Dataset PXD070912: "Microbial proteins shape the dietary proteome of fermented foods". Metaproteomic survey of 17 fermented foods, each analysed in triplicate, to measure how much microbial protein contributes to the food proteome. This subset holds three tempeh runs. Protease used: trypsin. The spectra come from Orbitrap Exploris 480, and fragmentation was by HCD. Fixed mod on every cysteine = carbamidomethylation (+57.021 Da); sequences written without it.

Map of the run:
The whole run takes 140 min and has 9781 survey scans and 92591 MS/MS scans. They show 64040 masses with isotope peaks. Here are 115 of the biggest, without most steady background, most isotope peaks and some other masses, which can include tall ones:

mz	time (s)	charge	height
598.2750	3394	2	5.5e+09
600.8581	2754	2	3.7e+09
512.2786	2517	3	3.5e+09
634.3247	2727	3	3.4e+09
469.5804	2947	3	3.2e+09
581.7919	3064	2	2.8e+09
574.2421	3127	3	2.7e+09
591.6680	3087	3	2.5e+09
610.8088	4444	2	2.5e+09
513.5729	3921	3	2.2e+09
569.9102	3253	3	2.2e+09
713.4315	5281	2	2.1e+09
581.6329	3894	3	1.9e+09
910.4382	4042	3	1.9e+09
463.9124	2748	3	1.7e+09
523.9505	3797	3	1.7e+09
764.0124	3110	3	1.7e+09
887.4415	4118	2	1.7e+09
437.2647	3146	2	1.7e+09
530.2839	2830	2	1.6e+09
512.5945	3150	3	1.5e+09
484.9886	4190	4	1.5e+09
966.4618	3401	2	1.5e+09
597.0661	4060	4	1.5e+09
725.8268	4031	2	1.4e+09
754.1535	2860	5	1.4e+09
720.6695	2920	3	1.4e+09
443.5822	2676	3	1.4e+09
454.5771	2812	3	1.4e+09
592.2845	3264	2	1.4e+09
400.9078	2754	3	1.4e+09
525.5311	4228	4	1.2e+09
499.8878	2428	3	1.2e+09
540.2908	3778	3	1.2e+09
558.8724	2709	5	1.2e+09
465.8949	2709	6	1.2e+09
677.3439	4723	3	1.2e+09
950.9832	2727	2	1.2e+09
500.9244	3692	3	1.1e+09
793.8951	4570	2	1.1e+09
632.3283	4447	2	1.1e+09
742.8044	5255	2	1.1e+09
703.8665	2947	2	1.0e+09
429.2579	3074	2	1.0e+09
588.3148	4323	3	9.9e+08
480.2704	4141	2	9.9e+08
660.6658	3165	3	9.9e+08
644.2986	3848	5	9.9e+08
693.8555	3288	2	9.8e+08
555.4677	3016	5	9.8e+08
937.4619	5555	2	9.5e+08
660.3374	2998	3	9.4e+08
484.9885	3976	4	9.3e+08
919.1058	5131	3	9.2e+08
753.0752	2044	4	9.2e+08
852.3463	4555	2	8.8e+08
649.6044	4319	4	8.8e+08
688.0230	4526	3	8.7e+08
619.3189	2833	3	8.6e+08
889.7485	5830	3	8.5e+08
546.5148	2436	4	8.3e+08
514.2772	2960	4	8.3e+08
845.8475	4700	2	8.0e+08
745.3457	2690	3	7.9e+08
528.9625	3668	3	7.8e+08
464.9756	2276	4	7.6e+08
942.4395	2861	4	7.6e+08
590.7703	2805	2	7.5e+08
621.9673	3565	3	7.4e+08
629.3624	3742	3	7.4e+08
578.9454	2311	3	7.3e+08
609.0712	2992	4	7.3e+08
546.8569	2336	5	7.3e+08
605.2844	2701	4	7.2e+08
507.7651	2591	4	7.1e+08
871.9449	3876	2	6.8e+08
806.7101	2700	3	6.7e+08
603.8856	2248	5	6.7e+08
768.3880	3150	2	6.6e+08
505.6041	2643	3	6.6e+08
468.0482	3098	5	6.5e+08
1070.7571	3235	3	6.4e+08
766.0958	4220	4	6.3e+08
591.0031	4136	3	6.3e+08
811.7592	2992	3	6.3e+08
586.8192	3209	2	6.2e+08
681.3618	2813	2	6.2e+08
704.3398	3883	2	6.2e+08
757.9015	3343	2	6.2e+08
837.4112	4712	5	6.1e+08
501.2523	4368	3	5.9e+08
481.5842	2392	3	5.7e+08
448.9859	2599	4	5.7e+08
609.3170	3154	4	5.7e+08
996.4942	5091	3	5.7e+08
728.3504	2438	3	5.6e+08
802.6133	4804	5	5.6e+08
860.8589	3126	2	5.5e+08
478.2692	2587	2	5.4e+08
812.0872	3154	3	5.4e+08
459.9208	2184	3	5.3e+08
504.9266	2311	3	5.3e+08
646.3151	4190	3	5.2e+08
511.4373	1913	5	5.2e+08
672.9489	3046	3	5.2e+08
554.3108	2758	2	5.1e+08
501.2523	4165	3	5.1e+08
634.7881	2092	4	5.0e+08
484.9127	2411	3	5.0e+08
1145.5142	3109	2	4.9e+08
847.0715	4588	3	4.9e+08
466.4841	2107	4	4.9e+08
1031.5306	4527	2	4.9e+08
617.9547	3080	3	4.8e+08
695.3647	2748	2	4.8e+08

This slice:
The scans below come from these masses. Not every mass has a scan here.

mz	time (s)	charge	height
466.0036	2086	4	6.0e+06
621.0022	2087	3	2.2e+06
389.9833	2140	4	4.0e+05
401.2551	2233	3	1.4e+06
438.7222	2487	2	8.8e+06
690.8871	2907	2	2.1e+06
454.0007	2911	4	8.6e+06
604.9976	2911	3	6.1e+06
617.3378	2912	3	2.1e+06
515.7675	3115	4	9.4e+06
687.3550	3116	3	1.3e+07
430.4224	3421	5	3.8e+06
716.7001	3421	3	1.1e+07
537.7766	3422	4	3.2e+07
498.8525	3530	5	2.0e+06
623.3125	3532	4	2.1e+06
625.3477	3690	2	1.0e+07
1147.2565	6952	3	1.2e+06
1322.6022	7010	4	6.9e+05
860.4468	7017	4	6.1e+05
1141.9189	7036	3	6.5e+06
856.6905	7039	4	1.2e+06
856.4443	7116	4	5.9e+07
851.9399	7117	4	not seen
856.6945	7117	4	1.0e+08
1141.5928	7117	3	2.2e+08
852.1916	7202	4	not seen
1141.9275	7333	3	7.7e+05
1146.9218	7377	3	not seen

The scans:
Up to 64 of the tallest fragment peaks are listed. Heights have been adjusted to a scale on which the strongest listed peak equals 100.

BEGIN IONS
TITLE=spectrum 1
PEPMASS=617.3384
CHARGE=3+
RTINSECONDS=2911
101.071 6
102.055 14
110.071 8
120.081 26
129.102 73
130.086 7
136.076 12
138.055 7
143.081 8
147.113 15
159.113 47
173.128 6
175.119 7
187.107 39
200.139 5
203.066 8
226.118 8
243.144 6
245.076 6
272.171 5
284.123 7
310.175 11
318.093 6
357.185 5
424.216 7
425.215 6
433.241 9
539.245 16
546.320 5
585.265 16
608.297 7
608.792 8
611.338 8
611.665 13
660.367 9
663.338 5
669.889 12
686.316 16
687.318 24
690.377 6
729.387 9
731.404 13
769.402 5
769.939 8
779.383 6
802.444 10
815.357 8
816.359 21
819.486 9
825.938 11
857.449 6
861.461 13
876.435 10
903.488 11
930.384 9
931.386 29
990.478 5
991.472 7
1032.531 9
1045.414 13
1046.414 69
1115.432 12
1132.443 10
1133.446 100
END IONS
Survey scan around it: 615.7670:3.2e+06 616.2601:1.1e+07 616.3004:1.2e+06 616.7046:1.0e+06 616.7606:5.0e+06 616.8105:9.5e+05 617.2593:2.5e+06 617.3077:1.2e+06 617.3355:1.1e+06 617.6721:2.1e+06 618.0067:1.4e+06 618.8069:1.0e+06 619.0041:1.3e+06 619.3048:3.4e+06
Peptide matches:
#1 KAIETFKETAANIGASAK | secure
Peak annotations:
102.055: imm E
120.081: imm F
129.102: y1-18
130.086: y1-17
147.113: y1
200.139: b2
433.241: y5
546.320: y6
611.338: p-18^3+
611.665: p-17^3+
660.367: y7
690.377: b6
729.387: b14-17^2+
731.404: y8
769.402: y15^2+
802.444: y9
825.938: y16^2+
861.461: y17^2+
903.488: y10
1032.531: y11

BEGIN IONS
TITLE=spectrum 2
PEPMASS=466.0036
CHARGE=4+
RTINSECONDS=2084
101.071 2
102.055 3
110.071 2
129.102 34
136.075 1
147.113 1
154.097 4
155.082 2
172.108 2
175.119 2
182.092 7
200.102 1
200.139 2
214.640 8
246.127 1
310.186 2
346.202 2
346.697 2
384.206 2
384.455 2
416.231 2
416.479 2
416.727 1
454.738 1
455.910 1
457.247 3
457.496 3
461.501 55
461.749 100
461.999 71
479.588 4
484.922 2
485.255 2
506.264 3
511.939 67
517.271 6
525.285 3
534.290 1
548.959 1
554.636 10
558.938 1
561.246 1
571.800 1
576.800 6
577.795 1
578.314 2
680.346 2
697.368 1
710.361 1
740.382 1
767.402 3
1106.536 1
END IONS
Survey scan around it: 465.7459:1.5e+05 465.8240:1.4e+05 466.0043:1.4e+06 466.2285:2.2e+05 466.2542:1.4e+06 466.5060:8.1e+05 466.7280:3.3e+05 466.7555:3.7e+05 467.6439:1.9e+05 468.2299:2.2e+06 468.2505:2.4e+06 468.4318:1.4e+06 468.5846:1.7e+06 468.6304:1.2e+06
Peptide matches:
#1 QAKPAGRPFGGPPGDRPR | secure
Peak annotations:
101.071: a1
155.082: internal-GP
172.108: a2
175.119: y1
182.092: b2-18
200.102: b2
200.139: internal-AK
214.640: y3^2+
310.186: b3-18
346.202: b7-18^2+
346.697: b7-17^2+
384.206: y15^4+
384.455: y15^4+ isotope
416.231: y16^4+
416.479: y16^4+ isotope
416.727: y16^4+ 2nd isotope
454.738: y9^2+
455.910: y13^3+
461.501: p-18^4+
461.749: p-17^4+
461.999: p-17^4+ isotope
479.588: y14^3+
511.939: y15^3+
525.285: y4-18
534.290: b11^2+
554.636: y16^3+
576.800: y11^2+
578.314: y17^3+
680.346: y6-17
697.368: y6
710.361: y14-17^2+
767.402: y15^2+

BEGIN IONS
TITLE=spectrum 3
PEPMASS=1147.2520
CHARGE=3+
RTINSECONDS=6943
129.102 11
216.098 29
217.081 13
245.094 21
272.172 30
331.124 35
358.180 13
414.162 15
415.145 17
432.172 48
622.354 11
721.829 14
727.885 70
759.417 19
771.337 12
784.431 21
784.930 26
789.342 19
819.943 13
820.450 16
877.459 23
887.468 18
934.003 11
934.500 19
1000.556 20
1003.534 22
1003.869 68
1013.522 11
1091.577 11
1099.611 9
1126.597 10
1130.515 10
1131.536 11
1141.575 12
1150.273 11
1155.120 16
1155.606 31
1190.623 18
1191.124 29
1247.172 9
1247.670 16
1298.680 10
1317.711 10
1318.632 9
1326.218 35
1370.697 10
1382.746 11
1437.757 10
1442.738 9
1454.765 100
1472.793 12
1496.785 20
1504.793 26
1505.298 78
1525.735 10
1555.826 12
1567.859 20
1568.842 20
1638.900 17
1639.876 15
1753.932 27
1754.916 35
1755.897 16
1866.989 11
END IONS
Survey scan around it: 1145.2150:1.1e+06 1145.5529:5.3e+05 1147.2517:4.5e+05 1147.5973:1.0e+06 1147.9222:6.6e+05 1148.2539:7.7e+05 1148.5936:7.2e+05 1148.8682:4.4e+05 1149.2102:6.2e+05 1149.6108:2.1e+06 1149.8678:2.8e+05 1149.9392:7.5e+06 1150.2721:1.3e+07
Peptide matches:
#1 TNDTPM(ox)IGTLAGANSLLN(deam)ALPEEVIQHTFNLK | probable
#2 TNDTP(ox)MIGTLAGANSLLN(deam)ALPEEVIQHTFNLK | outside chance
Peak annotations (top candidate):
129.102: y1-18
216.098: b2
217.081: internal-DT
245.094: internal-PM(ox)
331.124: b3
358.180: internal-PM(ox)I
414.162: b4-18
415.145: b4-17
432.172: b4
622.354: y5
727.885: y12^2+
759.417: y6
771.337: b7-18
784.431: y13^2+
784.930: y13^2+ isotope
789.342: b7
819.943: y14^2+
820.450: y14^2+ isotope
877.459: y15^2+
887.468: y7
934.003: y16^2+
934.500: y16^2+ isotope
1000.556: y8
1099.611: y9
1126.597: y20^2+
1131.536: b11
1141.575: p-17^3+
1155.120: y21^2+
1190.623: y22^2+
1191.124: y22^2+ isotope
1247.172: y23^2+
1247.670: y23^2+ isotope
1317.711: y25-17^2+
1326.218: y25^2+
1382.746: y26^2+
1437.757: y12-17
1454.765: y12
1472.793: y28-64^2+
1504.793: y28^2+
1505.298: y28^2+ isotope
1567.859: y13
1638.900: y14
1753.932: y15
1866.989: y16

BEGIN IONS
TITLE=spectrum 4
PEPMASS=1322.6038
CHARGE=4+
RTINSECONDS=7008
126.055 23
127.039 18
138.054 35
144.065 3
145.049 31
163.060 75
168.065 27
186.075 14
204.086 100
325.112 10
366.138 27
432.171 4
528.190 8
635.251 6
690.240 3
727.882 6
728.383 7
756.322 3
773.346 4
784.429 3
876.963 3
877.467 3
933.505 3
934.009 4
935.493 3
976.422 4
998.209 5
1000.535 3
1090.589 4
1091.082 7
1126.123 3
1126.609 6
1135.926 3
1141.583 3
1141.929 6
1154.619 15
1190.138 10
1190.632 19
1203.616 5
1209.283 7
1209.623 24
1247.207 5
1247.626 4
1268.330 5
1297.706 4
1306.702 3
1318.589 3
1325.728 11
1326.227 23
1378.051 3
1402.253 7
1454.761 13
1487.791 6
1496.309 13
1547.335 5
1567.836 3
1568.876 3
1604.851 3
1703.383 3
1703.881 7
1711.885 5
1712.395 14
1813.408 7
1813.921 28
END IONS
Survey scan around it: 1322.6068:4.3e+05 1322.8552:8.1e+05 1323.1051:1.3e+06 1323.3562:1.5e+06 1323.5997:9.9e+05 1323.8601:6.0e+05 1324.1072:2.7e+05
Peptide matches:
#1 TN(HexNAc2Hex9)DTPMIGTLAGANSLLNALPEEVIQHTFNLK | probable
Peak annotations:
138.054: HexNAc fragment
144.065: HexNAc fragment
168.065: HexNAc-2H2O
186.075: HexNAc-H2O
204.086: HexNAc
366.138: HexHexNAc
432.171: b4
528.190: Hex2HexNAc
727.882: y12^2+
728.383: y12^2+ isotope
756.322: b7-17
773.346: b7
784.429: y13^2+
876.963: y15^2+
877.467: y15^2+ isotope
933.505: y16^2+
934.009: y16^2+ isotope
1090.589: y19^2+
1091.082: y19^2+ isotope
1126.123: y20^2+
1141.583: Y0^3+
1154.619: y21^2+
1190.138: y22^2+
1190.632: y22^2+ isotope
1209.283: Y1^3+
1209.623: Y1^3+ isotope
1325.728: y25^2+
1326.227: y25^2+ isotope
1454.761: y12
1487.791: y28-17^2+
1496.309: y28^2+
1567.836: y13
1711.885: Y0^2+
1712.395: Y0^2+ isotope
1813.408: Y1^2+
1813.921: Y1^2+ isotope

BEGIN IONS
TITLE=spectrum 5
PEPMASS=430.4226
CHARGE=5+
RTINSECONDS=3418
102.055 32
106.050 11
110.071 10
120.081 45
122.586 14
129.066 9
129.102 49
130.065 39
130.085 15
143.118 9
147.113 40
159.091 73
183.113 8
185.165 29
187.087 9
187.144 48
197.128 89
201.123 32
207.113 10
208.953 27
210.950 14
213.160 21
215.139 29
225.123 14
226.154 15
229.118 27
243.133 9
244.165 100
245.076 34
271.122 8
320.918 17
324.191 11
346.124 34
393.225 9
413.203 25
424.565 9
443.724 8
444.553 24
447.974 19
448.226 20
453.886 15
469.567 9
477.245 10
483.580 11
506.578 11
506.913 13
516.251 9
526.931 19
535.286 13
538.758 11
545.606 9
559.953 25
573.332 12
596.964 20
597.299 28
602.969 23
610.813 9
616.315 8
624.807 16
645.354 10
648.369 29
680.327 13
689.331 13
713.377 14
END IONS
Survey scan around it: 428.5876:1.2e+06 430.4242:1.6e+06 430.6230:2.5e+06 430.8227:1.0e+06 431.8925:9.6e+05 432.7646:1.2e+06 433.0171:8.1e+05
Peptide matches:
#1 ELVEVGHGDKKNEPWWPK | probable
Peak annotations:
102.055: a1
110.071: imm H
122.586: y2^2+
129.102: y1-18
130.085: y1-17
147.113: y1
159.091: imm W
207.113: y3-17^2+
215.139: a2
225.123: b2-18
226.154: y2-18
243.133: b2
244.165: y2
324.191: b3-18
413.203: y6-17^2+
526.931: y13^3+
559.953: y14^3+
602.969: y15^3+
713.377: y5

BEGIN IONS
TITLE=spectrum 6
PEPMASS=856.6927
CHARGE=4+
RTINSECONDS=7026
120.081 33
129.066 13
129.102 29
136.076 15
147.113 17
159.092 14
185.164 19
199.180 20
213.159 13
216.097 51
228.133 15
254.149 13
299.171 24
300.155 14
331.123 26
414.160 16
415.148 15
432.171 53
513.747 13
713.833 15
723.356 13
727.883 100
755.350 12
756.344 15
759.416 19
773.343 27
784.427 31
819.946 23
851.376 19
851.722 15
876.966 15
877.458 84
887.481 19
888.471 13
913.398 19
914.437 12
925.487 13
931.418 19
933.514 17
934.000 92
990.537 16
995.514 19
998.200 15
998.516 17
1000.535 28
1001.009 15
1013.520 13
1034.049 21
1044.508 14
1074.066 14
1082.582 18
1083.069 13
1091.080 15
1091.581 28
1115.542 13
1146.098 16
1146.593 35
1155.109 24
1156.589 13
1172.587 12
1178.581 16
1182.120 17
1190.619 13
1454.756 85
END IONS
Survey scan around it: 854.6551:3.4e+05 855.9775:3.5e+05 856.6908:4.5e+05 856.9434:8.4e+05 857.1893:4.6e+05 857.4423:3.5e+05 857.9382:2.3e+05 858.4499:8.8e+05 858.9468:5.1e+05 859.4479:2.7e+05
Against scan 3, this peptide measures about 15.99 Da lighter. The peaks in common include that scan's y12, y12^2+, y13^2+, y14^2+, y15^2+, y16^2+, y21^2+ and y22^2+. Moved by the same mass: that scan's b7 to 773.343, b11 to 1115.542.
Peptide matches:
#1 TNDTPMIGTLAGANSLLN(deam)ALPEEVIQHTFNLK | probable
Peak annotations:
120.081: imm F
129.066: internal-AG
129.102: y1-18
147.113: y1
185.164: internal-VI-28
213.159: internal-VI
216.097: b2
228.133: internal-NL
300.155: internal-LN(deam)A
331.123: b3
414.160: b4-18
415.148: b4-17
432.171: b4
727.883: y12^2+
755.350: b7-18
759.416: y6
773.343: b7
784.427: y13^2+
819.946: y14^2+
877.458: y15^2+
887.481: y7
913.398: b9-18
925.487: y16-17^2+
931.418: b9
934.000: y16^2+
990.537: y17^2+
998.200: y28^3+
1034.049: y18^2+
1044.508: b10
1082.582: y9-17
1091.080: y19^2+
1091.581: y19^2+ isotope
1115.542: b11
1146.098: y21-18^2+
1146.593: y21-17^2+
1155.109: y21^2+
1182.120: y22-17^2+
1190.619: y22^2+
1454.756: y12

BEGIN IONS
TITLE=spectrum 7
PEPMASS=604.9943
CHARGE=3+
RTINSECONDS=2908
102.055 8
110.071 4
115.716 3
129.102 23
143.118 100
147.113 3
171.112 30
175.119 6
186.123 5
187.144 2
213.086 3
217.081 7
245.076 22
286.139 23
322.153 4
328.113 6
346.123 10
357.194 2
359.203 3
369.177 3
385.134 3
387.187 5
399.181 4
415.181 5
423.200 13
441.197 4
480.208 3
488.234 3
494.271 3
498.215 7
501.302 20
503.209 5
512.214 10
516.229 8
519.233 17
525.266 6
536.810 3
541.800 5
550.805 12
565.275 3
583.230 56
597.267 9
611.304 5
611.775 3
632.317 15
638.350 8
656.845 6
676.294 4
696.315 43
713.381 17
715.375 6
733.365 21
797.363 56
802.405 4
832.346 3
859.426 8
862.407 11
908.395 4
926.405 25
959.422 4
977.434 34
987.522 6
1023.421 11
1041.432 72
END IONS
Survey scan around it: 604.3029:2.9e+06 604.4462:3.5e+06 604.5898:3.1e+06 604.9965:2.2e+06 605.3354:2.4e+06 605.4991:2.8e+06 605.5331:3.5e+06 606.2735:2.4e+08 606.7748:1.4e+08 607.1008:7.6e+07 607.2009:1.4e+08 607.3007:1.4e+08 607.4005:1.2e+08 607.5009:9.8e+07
Peptide matches:
#1 SASREIASGKIPDPGSLK | probable
Peak annotations:
102.055: imm E
129.102: y1-18
147.113: y1
357.194: y7^2+
501.302: y5
541.800: b11-18^2+
550.805: b11^2+
656.845: b13^2+
713.381: y7
715.375: b7
802.405: b8
859.426: b9
987.522: b10

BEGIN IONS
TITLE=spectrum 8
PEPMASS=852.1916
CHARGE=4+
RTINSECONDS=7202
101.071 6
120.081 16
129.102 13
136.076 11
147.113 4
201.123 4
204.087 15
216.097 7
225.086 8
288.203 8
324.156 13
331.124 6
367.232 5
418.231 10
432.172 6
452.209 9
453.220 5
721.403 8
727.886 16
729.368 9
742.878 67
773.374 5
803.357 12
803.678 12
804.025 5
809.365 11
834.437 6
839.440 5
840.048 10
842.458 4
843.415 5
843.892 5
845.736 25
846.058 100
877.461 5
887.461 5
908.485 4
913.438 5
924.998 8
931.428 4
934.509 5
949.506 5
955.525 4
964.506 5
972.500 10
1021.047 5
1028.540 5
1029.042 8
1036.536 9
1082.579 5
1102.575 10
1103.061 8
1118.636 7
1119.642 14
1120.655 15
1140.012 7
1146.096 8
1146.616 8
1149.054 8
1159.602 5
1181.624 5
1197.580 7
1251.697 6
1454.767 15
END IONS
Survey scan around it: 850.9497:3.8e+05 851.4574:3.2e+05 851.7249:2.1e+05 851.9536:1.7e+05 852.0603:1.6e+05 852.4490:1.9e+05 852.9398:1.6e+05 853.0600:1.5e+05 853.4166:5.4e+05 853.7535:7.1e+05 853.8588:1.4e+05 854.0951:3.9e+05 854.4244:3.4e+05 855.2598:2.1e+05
Peptide matches:
#1 TNDTPMIGTLAGANSLLN(-nh3)ALPEEVIQHTFNLK | outside chance
Peak annotations:
101.071: imm Q
120.081: imm F
129.102: y1-18
147.113: y1
216.097: b2
331.124: b3
432.172: b4
727.886: y12^2+
887.461: y7
924.998: y16^2+
931.428: b9
1146.096: y21^2+
1181.624: y22^2+
1454.767: y12

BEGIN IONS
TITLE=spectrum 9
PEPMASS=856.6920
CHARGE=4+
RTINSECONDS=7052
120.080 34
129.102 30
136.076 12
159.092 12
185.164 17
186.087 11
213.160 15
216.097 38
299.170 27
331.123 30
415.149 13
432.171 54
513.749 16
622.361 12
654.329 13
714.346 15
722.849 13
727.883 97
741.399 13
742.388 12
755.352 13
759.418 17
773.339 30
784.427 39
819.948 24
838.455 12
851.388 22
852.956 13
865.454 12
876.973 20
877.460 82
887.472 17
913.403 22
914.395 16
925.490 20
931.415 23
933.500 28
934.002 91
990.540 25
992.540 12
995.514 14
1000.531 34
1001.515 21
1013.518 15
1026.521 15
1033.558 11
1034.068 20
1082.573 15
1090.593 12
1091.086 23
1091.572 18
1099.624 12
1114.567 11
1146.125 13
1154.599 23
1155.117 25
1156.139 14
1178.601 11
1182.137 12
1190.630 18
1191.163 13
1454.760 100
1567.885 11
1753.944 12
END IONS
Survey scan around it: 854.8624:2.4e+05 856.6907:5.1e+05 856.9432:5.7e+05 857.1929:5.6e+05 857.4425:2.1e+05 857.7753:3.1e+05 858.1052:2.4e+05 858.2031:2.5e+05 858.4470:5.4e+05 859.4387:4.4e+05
Same precursor as scan 6 and at about the same time. The peaks in common include scan 6's y14^2+, y15^2+, y16^2+, y17^2+, y18^2+, y19^2+, y21^2+ and y22^2+.
Peptide matches:
#1 TNDTPMIGTLAGANSLLN(deam)ALPEEVIQHTFNLK | secure
Peak annotations:
120.080: imm F
129.102: y1-18
185.164: internal-VI-28
186.087: internal-AN
213.160: internal-VI
216.097: b2
331.123: b3
415.149: b4-17
432.171: b4
622.361: y5
727.883: y12^2+
741.399: y6-18
742.388: y6-17
755.352: b7-18
759.418: y6
773.339: b7
784.427: y13^2+
819.948: y14^2+
865.454: y24^3+
877.460: y15^2+
887.472: y7
913.403: b9-18
914.395: b9-17
925.490: y16-17^2+
931.415: b9
934.002: y16^2+
990.540: y17^2+
1034.068: y18^2+
1082.573: y19-17^2+
1091.086: y19^2+
1099.624: y9
1146.125: y21-18^2+
1155.117: y21^2+
1182.137: y22-17^2+
1190.630: y22^2+
1454.760: y12
1753.944: y15

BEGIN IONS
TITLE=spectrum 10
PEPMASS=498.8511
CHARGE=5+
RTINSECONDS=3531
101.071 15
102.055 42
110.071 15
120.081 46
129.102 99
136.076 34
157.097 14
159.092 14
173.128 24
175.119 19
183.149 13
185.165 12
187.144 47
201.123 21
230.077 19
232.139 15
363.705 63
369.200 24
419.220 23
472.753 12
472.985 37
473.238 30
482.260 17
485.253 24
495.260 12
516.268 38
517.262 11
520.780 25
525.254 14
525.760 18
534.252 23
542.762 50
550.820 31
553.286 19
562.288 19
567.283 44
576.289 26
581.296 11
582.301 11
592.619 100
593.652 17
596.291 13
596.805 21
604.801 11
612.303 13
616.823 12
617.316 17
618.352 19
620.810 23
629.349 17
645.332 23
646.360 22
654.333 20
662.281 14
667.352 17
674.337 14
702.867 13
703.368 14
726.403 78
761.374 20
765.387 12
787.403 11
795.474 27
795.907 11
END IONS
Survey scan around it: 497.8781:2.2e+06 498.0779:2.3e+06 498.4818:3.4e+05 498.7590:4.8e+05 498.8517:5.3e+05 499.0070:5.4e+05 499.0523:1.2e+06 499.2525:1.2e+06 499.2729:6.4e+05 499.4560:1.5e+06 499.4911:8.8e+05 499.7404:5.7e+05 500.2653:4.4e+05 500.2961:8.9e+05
Peptide matches:
#1 SGTRN(deam)KEYLTVGVDNEPIFHGR | probable
Peak annotations:
102.055: imm E
110.071: imm H
120.081: imm F
129.102: internal-VG-28
136.076: imm Y
157.097: internal-VG
173.128: internal-TV-28
175.119: y1
201.123: internal-TV
230.077: internal-DN
232.139: y2
363.705: y6^2+
369.200: y3
419.220: y7-18^2+
485.253: y8^2+
516.268: y4
525.760: b9^2+
534.252: y9-17^2+
542.762: y9^2+
567.283: b10-18^2+
576.289: b10^2+
616.823: b11-18^2+
617.316: b11-17^2+
620.810: y11^2+
629.349: y5
645.332: b6
654.333: b12^2+
726.403: y6
761.374: b14^2+

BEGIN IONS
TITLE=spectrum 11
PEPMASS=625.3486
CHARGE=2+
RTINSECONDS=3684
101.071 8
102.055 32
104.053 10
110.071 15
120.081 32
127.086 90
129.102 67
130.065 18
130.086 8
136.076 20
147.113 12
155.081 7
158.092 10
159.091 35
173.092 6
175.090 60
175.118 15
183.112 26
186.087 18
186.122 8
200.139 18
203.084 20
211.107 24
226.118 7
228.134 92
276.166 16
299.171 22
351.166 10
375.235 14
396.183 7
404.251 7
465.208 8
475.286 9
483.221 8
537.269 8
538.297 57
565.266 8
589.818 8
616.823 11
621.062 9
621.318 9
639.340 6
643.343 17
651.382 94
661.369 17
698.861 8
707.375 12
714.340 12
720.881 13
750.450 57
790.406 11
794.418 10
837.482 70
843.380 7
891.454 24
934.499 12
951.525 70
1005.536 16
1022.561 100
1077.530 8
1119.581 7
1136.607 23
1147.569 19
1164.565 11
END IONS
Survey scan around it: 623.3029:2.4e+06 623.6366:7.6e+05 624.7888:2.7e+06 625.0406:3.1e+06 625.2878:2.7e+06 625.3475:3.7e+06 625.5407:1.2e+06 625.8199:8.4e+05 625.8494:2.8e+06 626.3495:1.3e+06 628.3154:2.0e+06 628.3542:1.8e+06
Peptide matches:
#1 LNANSVIYVTR | secure
Peak annotations:
136.076: imm Y
158.092: y1-17
175.118: y1
186.087: internal-NA
200.139: a2
211.107: b2-17
228.134: b2
276.166: y2
299.171: b3
375.235: y3
396.183: b4-17
483.221: b5-17
538.297: y4
651.382: y5
750.450: y6
837.482: y7
934.499: y8-17
951.525: y8
1005.536: y9-17
1022.561: y9
1119.581: y10-17
1136.607: y10

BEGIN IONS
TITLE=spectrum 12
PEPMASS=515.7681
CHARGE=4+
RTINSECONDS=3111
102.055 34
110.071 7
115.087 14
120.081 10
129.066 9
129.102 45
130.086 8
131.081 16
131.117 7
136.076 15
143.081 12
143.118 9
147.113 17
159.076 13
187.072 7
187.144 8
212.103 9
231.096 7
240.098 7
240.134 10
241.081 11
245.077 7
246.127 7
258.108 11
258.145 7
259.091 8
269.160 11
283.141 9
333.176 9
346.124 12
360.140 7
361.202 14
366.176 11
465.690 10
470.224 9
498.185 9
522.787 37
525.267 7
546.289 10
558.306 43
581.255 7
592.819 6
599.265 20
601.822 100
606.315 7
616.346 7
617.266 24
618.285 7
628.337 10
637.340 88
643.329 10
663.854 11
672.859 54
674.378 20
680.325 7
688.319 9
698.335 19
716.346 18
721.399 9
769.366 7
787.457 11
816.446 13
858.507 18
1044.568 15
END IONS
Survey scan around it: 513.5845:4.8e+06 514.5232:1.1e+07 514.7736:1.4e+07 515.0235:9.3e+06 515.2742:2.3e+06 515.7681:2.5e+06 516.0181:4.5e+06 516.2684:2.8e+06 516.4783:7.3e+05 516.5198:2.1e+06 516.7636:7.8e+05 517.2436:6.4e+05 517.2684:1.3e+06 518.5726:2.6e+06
Peptide matches:
#1 EKTEEVAASAGEALKNVGEK | secure
Peak annotations:
102.055: a1
115.087: internal-AA-28
129.066: internal-AG
129.102: y1-18
130.086: y1-17
131.081: internal-AS-28
143.081: internal-AA
147.113: y1
159.076: internal-AS
187.072: internal-GE
231.096: internal-TE
240.098: internal-AGE-18
240.134: b2-18
241.081: internal-EE-18
258.108: internal-AGE
258.145: b2
259.091: internal-EE
333.176: y3
360.140: internal-TEE
470.224: b4-18
522.787: y10^2+
546.289: y5
558.306: y11^2+
592.819: y12-18^2+
599.265: b5-18
601.822: y12^2+
628.337: y13-18^2+
637.340: y13^2+
663.854: y14-18^2+
672.859: y14^2+
674.378: y6
698.335: b6-18
716.346: b6
769.366: b7-18
858.507: y8
1044.568: y10

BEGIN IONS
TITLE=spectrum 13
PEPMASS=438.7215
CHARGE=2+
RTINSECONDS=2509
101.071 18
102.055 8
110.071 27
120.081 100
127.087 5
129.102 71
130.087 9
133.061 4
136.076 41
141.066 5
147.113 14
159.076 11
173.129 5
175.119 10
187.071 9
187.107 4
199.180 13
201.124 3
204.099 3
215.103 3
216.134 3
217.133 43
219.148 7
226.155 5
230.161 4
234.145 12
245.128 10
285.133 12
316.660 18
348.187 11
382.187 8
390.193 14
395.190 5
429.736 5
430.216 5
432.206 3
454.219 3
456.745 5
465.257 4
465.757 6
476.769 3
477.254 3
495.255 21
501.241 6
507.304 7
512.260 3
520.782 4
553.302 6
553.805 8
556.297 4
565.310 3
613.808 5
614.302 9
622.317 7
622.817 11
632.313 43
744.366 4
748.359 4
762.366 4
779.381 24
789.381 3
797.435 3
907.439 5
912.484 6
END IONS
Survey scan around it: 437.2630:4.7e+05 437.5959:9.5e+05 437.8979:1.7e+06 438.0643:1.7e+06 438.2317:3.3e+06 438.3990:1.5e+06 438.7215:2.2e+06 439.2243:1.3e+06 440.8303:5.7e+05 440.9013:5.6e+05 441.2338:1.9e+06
Peptide matches:
#1 PFHFNSK | secure
Peak annotations:
110.071: imm H
120.081: imm F
129.102: y1-18
130.087: y1-17
147.113: y1
216.134: y2-18
217.133: a2
234.145: y2
245.128: b2
285.133: internal-FH
316.660: y5^2+
348.187: y3
382.187: b3
390.193: y6^2+
495.255: y4
614.302: y5-18
632.313: y5
779.381: y6

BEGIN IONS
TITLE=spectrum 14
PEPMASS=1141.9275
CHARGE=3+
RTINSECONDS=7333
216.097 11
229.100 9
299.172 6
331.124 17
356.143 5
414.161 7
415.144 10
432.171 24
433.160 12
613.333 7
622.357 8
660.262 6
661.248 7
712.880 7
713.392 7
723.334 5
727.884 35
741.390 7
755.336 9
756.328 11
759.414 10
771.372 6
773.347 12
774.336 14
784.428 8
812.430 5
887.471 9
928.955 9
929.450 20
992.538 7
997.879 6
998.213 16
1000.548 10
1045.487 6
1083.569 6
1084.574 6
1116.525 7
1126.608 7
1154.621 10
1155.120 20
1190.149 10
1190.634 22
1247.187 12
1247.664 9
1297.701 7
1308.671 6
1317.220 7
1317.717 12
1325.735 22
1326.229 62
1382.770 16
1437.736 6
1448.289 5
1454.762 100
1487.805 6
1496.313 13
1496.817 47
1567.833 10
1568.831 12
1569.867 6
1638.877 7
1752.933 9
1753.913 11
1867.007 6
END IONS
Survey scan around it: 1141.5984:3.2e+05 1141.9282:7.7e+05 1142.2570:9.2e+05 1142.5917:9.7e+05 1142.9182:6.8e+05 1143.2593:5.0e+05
Peptide matches:
#1 TNDTPMIGTLAGANSLLN(deam)ALPEEVIQHTFNLK | uncertain
#2 TNDTPMIGTLAGAN(deam)SLLNALPEEVIQHTFNLK | outside chance
Peak annotations (top candidate):
216.097: b2
229.100: internal-PM
331.124: b3
356.143: internal-PEE
414.161: b4-18
415.144: b4-17
432.171: b4
622.357: y5
660.262: b6
727.884: y12^2+
741.390: y6-18
755.336: b7-18
756.328: b7-17
759.414: y6
773.347: b7
784.428: y13^2+
887.471: y7
1000.548: y8
1126.608: y20^2+
1155.120: y21^2+
1190.634: y22^2+
1247.187: y23^2+
1297.701: y24^2+
1317.220: y25-18^2+
1317.717: y25-17^2+
1326.229: y25^2+
1382.770: y26^2+
1437.736: y12-17
1448.289: y27^2+
1454.762: y12
1487.805: y28-18^2+
1496.817: y28^2+
1567.833: y13
1568.831: y13 isotope
1638.877: y14
1753.913: y15
1867.007: y16

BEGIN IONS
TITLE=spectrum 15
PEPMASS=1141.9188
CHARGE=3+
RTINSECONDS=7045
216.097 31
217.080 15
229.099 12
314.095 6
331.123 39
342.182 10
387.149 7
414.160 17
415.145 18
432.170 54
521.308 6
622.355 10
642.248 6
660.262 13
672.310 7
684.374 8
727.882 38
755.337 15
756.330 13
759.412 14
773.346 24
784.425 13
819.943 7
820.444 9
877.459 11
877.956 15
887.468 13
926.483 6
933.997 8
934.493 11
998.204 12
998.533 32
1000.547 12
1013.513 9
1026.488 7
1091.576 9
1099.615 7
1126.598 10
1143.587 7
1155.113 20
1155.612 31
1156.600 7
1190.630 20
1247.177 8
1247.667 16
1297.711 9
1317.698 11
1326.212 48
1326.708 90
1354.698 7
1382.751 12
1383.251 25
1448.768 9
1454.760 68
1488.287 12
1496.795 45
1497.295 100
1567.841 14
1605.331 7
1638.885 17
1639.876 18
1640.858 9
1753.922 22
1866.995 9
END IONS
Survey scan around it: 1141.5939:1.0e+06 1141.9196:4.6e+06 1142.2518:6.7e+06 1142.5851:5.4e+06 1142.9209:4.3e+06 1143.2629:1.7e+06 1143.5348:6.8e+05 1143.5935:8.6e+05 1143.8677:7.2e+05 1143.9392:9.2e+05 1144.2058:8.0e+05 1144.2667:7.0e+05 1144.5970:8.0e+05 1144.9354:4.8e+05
Same neutral mass as scan 9, in a different charge state and at about the same time. Recurring here: that scan's y12^2+, y13^2+, y14^2+, y15, y15^2+, y16^2+, y21^2+ and y22^2+.
Peptide matches:
#1 TNDTPMIGTLAGANSLLN(deam)ALPEEVIQHTFNLK | secure
Peak annotations:
216.097: b2
217.080: internal-DT
229.099: internal-PM
314.095: b3-17
331.123: b3
342.182: internal-PMI
414.160: b4-18
415.145: b4-17
432.170: b4
521.308: y4
622.355: y5
642.248: b6-18
660.262: b6
727.882: y12^2+
755.337: b7-18
756.330: b7-17
759.412: y6
773.346: b7
784.425: y13^2+
819.943: y14^2+
820.444: y14^2+ isotope
877.459: y15^2+
877.956: y15^2+ isotope
887.468: y7
933.997: y16^2+
934.493: y16^2+ isotope
1000.547: y8
1026.488: b10-18
1099.615: y9
1126.598: y20^2+
1155.113: y21^2+
1155.612: y21^2+ isotope
1190.630: y22^2+
1247.177: y23^2+
1297.711: y24^2+
1317.698: y25-17^2+
1326.212: y25^2+
1326.708: y25^2+ isotope
1382.751: y26^2+
1383.251: y26^2+ isotope
1454.760: y12
1488.287: y28-17^2+
1496.795: y28^2+
1497.295: y28^2+ isotope
1567.841: y13
1638.885: y14
1639.876: y14 isotope
1753.922: y15
1866.995: y16

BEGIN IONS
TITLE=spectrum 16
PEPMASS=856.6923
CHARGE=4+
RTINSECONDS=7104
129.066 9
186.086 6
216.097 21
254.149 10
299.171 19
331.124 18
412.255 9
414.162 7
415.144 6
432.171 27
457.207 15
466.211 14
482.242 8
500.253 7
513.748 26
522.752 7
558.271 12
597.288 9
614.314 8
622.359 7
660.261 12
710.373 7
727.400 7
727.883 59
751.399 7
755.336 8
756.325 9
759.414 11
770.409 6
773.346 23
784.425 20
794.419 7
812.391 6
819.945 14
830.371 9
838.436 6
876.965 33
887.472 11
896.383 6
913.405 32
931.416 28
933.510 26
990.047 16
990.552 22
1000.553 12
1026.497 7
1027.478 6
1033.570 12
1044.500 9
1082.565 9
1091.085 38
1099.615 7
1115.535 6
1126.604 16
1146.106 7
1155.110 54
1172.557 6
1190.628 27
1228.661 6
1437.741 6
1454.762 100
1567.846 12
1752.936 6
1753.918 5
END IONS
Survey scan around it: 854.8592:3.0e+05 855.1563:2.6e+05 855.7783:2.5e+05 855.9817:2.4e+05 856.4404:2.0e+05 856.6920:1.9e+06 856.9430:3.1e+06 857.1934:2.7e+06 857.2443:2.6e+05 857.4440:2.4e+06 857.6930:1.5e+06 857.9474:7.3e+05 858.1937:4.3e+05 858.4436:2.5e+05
Same precursor as scan 9. A modification may sit on another residue here, which would move the fragments between the two sites. Shared peaks include that scan's y9, y12, y12^2+, y13^2+, y14^2+, y19^2+, y21^2+ and y22^2+.
Peptide matches:
#1 TNDTPMIGTLAGAN(deam)SLLNALPEEVIQHTFNLK | secure
Peak annotations:
129.066: internal-AG
186.086: internal-NA
216.097: b2
299.171: internal-LNA
331.124: b3
412.255: internal-LLNA
414.162: b4-18
415.144: b4-17
432.171: b4
500.253: internal-PMIGT
622.359: y5
660.261: b6
727.883: y12^2+
751.399: y20^3+
755.336: b7-18
756.325: b7-17
759.414: y6
770.409: y21^3+
773.346: b7
784.425: y13^2+
819.945: y14^2+
830.371: b8
876.965: y15^2+
887.472: y7
913.405: b9-18
931.416: b9
933.510: y16^2+
990.047: y17^2+
990.552: y17^2+ isotope
1000.553: y8
1026.497: b10-18
1027.478: b10-17
1033.570: y18^2+
1044.500: b10
1082.565: y19-17^2+
1091.085: y19^2+
1099.615: y9
1115.535: b11
1126.604: y20^2+
1146.106: y21-18^2+
1155.110: y21^2+
1172.557: b12
1190.628: y22^2+
1228.661: y10
1437.741: y12-17
1454.762: y12
1567.846: y13
1752.936: y15

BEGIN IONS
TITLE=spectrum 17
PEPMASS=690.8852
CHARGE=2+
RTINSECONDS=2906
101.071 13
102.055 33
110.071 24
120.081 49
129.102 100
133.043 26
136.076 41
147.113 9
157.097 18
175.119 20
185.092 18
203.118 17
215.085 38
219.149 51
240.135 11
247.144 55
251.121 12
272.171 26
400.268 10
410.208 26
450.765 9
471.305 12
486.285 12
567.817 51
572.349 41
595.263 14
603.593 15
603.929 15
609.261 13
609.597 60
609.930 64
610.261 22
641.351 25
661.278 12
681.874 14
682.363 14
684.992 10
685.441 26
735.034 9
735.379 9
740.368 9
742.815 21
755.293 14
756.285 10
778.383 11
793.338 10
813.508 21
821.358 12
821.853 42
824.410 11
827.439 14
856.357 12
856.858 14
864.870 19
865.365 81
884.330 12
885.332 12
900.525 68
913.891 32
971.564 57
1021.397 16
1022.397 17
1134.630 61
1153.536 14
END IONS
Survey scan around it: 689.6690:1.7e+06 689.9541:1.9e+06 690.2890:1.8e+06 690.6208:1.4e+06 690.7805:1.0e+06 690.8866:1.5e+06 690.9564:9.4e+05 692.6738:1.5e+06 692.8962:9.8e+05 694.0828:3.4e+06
Peptide matches:
#1 VFYASQITAKPR | secure
Peak annotations:
101.071: imm Q
120.081: imm F
136.076: imm Y
175.119: y1
219.149: a2
247.144: b2
272.171: y2
400.268: y3
410.208: b3
450.765: y8^2+
471.305: y4
486.285: y9^2+
567.817: y10^2+
572.349: y5
641.351: y11^2+
681.874: p-18^2+
685.441: y6
900.525: y8
971.564: y9
1134.630: y10

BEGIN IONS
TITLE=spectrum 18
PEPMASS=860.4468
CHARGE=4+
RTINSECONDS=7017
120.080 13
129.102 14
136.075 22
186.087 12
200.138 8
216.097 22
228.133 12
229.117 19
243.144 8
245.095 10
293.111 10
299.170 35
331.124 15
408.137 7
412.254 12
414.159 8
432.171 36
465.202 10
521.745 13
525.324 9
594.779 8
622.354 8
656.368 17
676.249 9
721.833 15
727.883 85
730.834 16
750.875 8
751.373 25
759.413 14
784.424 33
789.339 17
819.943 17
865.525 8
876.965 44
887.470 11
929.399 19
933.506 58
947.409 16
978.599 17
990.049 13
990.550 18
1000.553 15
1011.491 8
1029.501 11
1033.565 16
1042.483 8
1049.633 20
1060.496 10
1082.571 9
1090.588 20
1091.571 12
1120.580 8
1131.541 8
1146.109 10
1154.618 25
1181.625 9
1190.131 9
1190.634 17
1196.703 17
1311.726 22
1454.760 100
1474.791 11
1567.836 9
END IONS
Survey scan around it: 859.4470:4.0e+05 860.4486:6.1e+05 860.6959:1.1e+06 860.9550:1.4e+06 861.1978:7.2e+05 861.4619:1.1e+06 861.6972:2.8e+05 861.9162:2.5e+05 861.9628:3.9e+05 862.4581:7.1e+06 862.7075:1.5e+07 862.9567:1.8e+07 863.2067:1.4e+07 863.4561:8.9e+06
Compared with scan 3, this peptide measures about 0.98 Da lighter. The peaks in common include that scan's y6, y7, y8, y12, y12^2+, y13, y13^2+ and y14^2+. Shifted by that mass, divided by the ion's charge: scan 3's y15^2+ to 876.965, y16^2+ to 933.506, y21^2+ to 1154.618, y22^2+ to 1190.131.
Peptide matches:
#1 TNDTPM(ox)IGTLAGANSLLNALPEEVIQHTFNLK | secure
Peak annotations:
120.080: imm F
129.102: y1-18
186.087: internal-AN
200.138: internal-LN-28
216.097: b2
228.133: internal-LN
229.117: internal-EV
245.095: internal-PM(ox)
299.170: internal-LNA
331.124: b3
412.254: internal-LLNA
414.159: b4-18
432.171: b4
622.354: y5
727.883: y12^2+
759.413: y6
784.424: y13^2+
789.339: b7
819.943: y14^2+
876.965: y15^2+
887.470: y7
929.399: b9-18
933.506: y16^2+
947.409: b9
990.049: y17^2+
990.550: y17^2+ isotope
1000.553: y8
1033.565: y18^2+
1042.483: b10-18
1060.496: b10
1090.588: y19^2+
1131.541: b11
1146.109: y21-17^2+
1154.618: y21^2+
1181.625: y22-17^2+
1190.131: y22^2+
1190.634: y22^2+ isotope
1454.760: y12
1567.836: y13

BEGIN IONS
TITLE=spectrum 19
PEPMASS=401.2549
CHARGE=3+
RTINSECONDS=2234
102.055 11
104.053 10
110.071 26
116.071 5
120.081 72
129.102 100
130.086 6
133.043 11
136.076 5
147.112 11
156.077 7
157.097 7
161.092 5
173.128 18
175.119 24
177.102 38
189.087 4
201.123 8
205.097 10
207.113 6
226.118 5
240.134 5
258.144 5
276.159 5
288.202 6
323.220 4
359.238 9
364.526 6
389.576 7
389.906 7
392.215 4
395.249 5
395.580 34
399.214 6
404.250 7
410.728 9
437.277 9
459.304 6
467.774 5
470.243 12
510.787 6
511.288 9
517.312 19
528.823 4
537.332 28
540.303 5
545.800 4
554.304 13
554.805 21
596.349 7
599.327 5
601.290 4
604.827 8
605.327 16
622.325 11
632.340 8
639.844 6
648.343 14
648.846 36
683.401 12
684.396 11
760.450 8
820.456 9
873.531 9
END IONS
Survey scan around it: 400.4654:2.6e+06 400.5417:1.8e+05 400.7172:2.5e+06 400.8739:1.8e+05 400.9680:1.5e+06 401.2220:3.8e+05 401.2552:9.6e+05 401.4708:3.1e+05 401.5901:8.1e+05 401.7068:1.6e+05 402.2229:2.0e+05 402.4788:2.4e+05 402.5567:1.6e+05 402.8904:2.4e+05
Peptide matches:
#1 KSIIDKIKEK | secure
Peak annotations:
102.055: imm E
129.102: y1-18
130.086: y1-17
147.112: y1
258.144: y2-18
276.159: y2
323.220: y5^2+
395.249: p-18^3+
395.580: p-17^3+
404.250: y3
437.277: y7^2+
528.823: y9-17^2+
537.332: y9^2+
540.303: b5-17
760.450: y6
873.531: y7

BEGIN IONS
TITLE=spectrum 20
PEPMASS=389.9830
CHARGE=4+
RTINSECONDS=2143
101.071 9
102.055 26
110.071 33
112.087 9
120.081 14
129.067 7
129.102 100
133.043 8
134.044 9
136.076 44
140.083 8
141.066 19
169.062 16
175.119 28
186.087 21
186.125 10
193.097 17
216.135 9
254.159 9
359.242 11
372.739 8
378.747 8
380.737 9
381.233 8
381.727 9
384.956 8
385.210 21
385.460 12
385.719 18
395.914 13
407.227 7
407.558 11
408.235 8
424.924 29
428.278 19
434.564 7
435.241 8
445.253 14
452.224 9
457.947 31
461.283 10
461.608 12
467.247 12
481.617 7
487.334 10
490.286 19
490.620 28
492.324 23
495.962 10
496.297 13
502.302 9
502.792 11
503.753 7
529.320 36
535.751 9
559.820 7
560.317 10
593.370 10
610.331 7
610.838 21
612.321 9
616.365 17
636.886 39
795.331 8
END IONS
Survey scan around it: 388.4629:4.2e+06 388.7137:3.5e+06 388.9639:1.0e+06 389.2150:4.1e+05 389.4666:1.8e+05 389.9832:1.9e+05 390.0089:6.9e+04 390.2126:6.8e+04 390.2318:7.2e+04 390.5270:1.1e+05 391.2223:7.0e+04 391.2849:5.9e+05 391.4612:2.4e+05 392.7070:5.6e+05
Peptide matches:
#1 ANVSKAELKEKLAR | secure
Peak annotations:
102.055: imm E
112.087: imm R-17
169.062: b2-17
175.119: y1
186.087: b2
359.242: y3
372.739: y6^2+
395.914: y10^3+
407.227: b8^2+
424.924: y11^3+
457.947: y12^3+
461.608: b13^3+
487.334: y4
495.962: y13^3+
496.297: y13^3+ isotope
529.320: y9^2+
593.370: y10^2+
636.886: y11^2+

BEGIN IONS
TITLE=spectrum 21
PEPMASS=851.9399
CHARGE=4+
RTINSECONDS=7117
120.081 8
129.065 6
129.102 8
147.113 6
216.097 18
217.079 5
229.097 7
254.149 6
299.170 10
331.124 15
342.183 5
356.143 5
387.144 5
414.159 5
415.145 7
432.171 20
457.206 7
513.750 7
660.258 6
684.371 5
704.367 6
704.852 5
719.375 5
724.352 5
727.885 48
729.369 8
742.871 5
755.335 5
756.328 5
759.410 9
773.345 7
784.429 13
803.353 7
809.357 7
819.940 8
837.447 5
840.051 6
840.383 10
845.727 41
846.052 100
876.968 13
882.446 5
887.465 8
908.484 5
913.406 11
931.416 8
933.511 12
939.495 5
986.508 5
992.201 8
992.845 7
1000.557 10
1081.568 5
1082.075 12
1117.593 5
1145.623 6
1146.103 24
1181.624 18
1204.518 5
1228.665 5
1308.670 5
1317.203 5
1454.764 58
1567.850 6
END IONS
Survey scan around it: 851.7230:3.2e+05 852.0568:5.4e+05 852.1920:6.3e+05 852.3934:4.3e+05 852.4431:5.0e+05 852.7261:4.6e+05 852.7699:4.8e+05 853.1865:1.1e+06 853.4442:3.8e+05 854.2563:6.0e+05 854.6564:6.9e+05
Relative to scan 15, the neutral mass is about 19.00 Da lighter. Shared peaks include scan 15's y6, y7, y8, y12, y12^2+, y13, y13^2+ and y14^2+. Shifted by that mass, divided by the ion's charge: scan 15's y21^2+ to 1145.623.
Peptide matches:
#1 TNDTPMIGTLAGANS(-h2o)LLNALPEEVIQHTFNLK | favoured
#2 TNDTPMIGT(-h2o)LAGANSLLNALPEEVIQHTFNLK | outside chance
Peak annotations (top candidate):
120.081: imm F
129.065: internal-AG
129.102: y1-18
147.113: y1
216.097: b2
217.079: internal-DT
299.170: internal-LNA
331.124: b3
342.183: internal-PMI
356.143: internal-PEE
414.159: b4-18
415.145: b4-17
432.171: b4
660.258: b6
719.375: y12-17^2+
727.885: y12^2+
755.335: b7-18
756.328: b7-17
759.410: y6
773.345: b7
784.429: y13^2+
819.940: y14^2+
876.968: y15^2+
887.465: y7
913.406: b9-18
931.416: b9
933.511: y16^2+
1000.557: y8
1081.568: y19^2+
1145.623: y21^2+
1228.665: y10
1454.764: y12
1567.850: y13

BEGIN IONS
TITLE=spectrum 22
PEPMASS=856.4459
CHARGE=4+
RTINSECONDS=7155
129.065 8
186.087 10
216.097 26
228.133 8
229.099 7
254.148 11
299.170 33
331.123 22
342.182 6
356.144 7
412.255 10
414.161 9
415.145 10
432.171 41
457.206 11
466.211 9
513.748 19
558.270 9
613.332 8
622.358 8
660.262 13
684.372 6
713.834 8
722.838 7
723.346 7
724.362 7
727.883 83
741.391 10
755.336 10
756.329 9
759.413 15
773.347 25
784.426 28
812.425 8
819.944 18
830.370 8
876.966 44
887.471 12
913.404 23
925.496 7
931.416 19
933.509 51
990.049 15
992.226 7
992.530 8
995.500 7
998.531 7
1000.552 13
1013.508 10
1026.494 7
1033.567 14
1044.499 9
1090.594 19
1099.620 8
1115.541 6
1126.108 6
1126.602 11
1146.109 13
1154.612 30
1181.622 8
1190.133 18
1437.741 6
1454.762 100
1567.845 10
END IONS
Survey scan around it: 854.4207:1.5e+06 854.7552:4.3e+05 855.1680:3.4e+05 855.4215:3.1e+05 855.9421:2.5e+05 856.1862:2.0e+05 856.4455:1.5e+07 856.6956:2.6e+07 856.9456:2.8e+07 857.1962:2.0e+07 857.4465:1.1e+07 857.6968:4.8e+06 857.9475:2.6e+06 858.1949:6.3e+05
Compared with scan 15, this peptide measures about 0.98 Da lighter. Recurring here: scan 15's y7, y8, y9, y12, y12^2+, y13, y13^2+ and y14^2+. Moved by the same mass, divided by the ion's charge: that scan's y15^2+ to 876.966, y16^2+ to 933.509, y20^2+ to 1126.108, y21^2+ to 1154.612, y22^2+ to 1190.133.
Peptide matches:
#1 TNDTPMIGTLAGANSLLNALPEEVIQHTFNLK | secure
Peak annotations:
129.065: internal-AG
186.087: internal-AN
216.097: b2
228.133: internal-LN
229.099: internal-PM
299.170: internal-LNA
331.123: b3
342.182: internal-PMI
356.144: internal-PEE
412.255: internal-LLNA
414.161: b4-18
415.145: b4-17
432.171: b4
613.332: internal-PMIGTL
622.358: y5
660.262: b6
727.883: y12^2+
755.336: b7-18
759.413: y6
773.347: b7
784.426: y13^2+
819.944: y14^2+
830.370: b8
876.966: y15^2+
887.471: y7
913.404: b9-18
931.416: b9
933.509: y16^2+
990.049: y17^2+
1000.552: y8
1026.494: b10-18
1033.567: y18^2+
1044.499: b10
1090.594: y19^2+
1099.620: y9
1115.541: b11
1126.108: y20^2+
1126.602: y20^2+ isotope
1146.109: y21-17^2+
1154.612: y21^2+
1181.622: y22-17^2+
1190.133: y22^2+
1437.741: y12-17
1454.762: y12
1567.845: y13

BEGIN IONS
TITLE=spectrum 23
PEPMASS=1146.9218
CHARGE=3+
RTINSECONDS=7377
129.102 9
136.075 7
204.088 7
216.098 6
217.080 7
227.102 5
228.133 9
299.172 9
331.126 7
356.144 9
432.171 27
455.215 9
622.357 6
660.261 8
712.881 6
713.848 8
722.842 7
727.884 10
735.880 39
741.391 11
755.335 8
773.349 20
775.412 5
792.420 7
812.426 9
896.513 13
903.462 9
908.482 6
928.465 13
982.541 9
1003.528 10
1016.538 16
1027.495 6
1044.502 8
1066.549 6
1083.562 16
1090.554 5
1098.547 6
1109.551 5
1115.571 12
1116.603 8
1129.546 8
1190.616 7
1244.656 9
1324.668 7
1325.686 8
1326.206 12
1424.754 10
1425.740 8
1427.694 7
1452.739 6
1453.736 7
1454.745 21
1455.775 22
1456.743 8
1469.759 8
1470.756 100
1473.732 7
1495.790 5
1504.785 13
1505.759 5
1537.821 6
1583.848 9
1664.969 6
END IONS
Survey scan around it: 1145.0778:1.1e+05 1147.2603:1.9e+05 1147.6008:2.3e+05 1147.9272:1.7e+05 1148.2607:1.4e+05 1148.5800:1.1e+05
Peptide matches:
#1 TNDTPMIGTLAGANSLLNALPEEVIQH(ox)TFNLK | uncertain
Peak annotations:
129.102: y1-18
216.098: b2
217.080: internal-DT
227.102: internal-PE
228.133: internal-LN
299.172: internal-LNA
331.126: b3
356.144: internal-PEE
432.171: b4
455.215: internal-PEEV
622.357: y5
660.261: b6
735.880: y12^2+
755.335: b7-18
773.349: b7
775.412: y6
792.420: y13^2+
903.462: y7
1016.538: y8
1027.495: b10-17
1044.502: b10
1244.656: y10
1452.739: y12-18
1453.736: y12-17
1455.775: y27^2+
1470.756: y12
1495.790: y28-17^2+
1583.848: y13

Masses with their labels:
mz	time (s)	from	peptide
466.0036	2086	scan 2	QAKPAGRPFGGPPGDRPR
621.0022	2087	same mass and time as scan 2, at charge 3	QAKPAGRPFGGPPGDRPR
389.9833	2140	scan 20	ANVSKAELKEKLAR
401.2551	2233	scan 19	KSIIDKIKEK
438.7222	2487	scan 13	PFHFNSK
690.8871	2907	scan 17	VFYASQITAKPR
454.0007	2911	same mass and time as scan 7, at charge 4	SASREIASGKIPDPGSLK
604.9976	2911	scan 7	SASREIASGKIPDPGSLK
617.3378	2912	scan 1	KAIETFKETAANIGASAK
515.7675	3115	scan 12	EKTEEVAASAGEALKNVGEK
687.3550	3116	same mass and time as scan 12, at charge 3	EKTEEVAASAGEALKNVGEK
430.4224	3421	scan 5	ELVEVGHGDKKNEPWWPK
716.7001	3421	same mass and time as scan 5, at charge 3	ELVEVGHGDKKNEPWWPK
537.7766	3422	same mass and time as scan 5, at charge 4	ELVEVGHGDKKNEPWWPK
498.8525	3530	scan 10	SGTRN(deam)KEYLTVGVDNEPIFHGR
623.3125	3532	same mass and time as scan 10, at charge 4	SGTRN(deam)KEYLTVGVDNEPIFHGR
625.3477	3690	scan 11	LNANSVIYVTR
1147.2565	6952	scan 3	TNDTPM(ox)IGTLAGANSLLN(deam)ALPEEVIQHTFNLK (site uncertain)
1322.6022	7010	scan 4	TN(HexNAc2Hex9)DTPMIGTLAGANSLLNALPEEVIQHTFNLK
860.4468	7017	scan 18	TNDTPM(ox)IGTLAGANSLLNALPEEVIQHTFNLK
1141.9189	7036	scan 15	TNDTPMIGTLAGANSLLN(deam)ALPEEVIQHTFNLK
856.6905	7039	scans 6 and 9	TNDTPMIGTLAGANSLLN(deam)ALPEEVIQHTFNLK
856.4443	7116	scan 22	TNDTPMIGTLAGANSLLNALPEEVIQHTFNLK
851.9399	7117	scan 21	TNDTPMIGTLAGANS(-h2o)LLNALPEEVIQHTFNLK (site uncertain)
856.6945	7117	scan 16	TNDTPMIGTLAGAN(deam)SLLNALPEEVIQHTFNLK
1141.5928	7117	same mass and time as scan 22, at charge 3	TNDTPMIGTLAGANSLLNALPEEVIQHTFNLK
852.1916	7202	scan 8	TNDTPMIGTLAGANSLLN(-nh3)ALPEEVIQHTFNLK (only a guess)
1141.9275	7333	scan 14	TNDTPMIGTLAGANSLLN(deam)ALPEEVIQHTFNLK (only a guess)
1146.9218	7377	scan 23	TNDTPMIGTLAGANSLLNALPEEVIQH(ox)TFNLK (only a guess)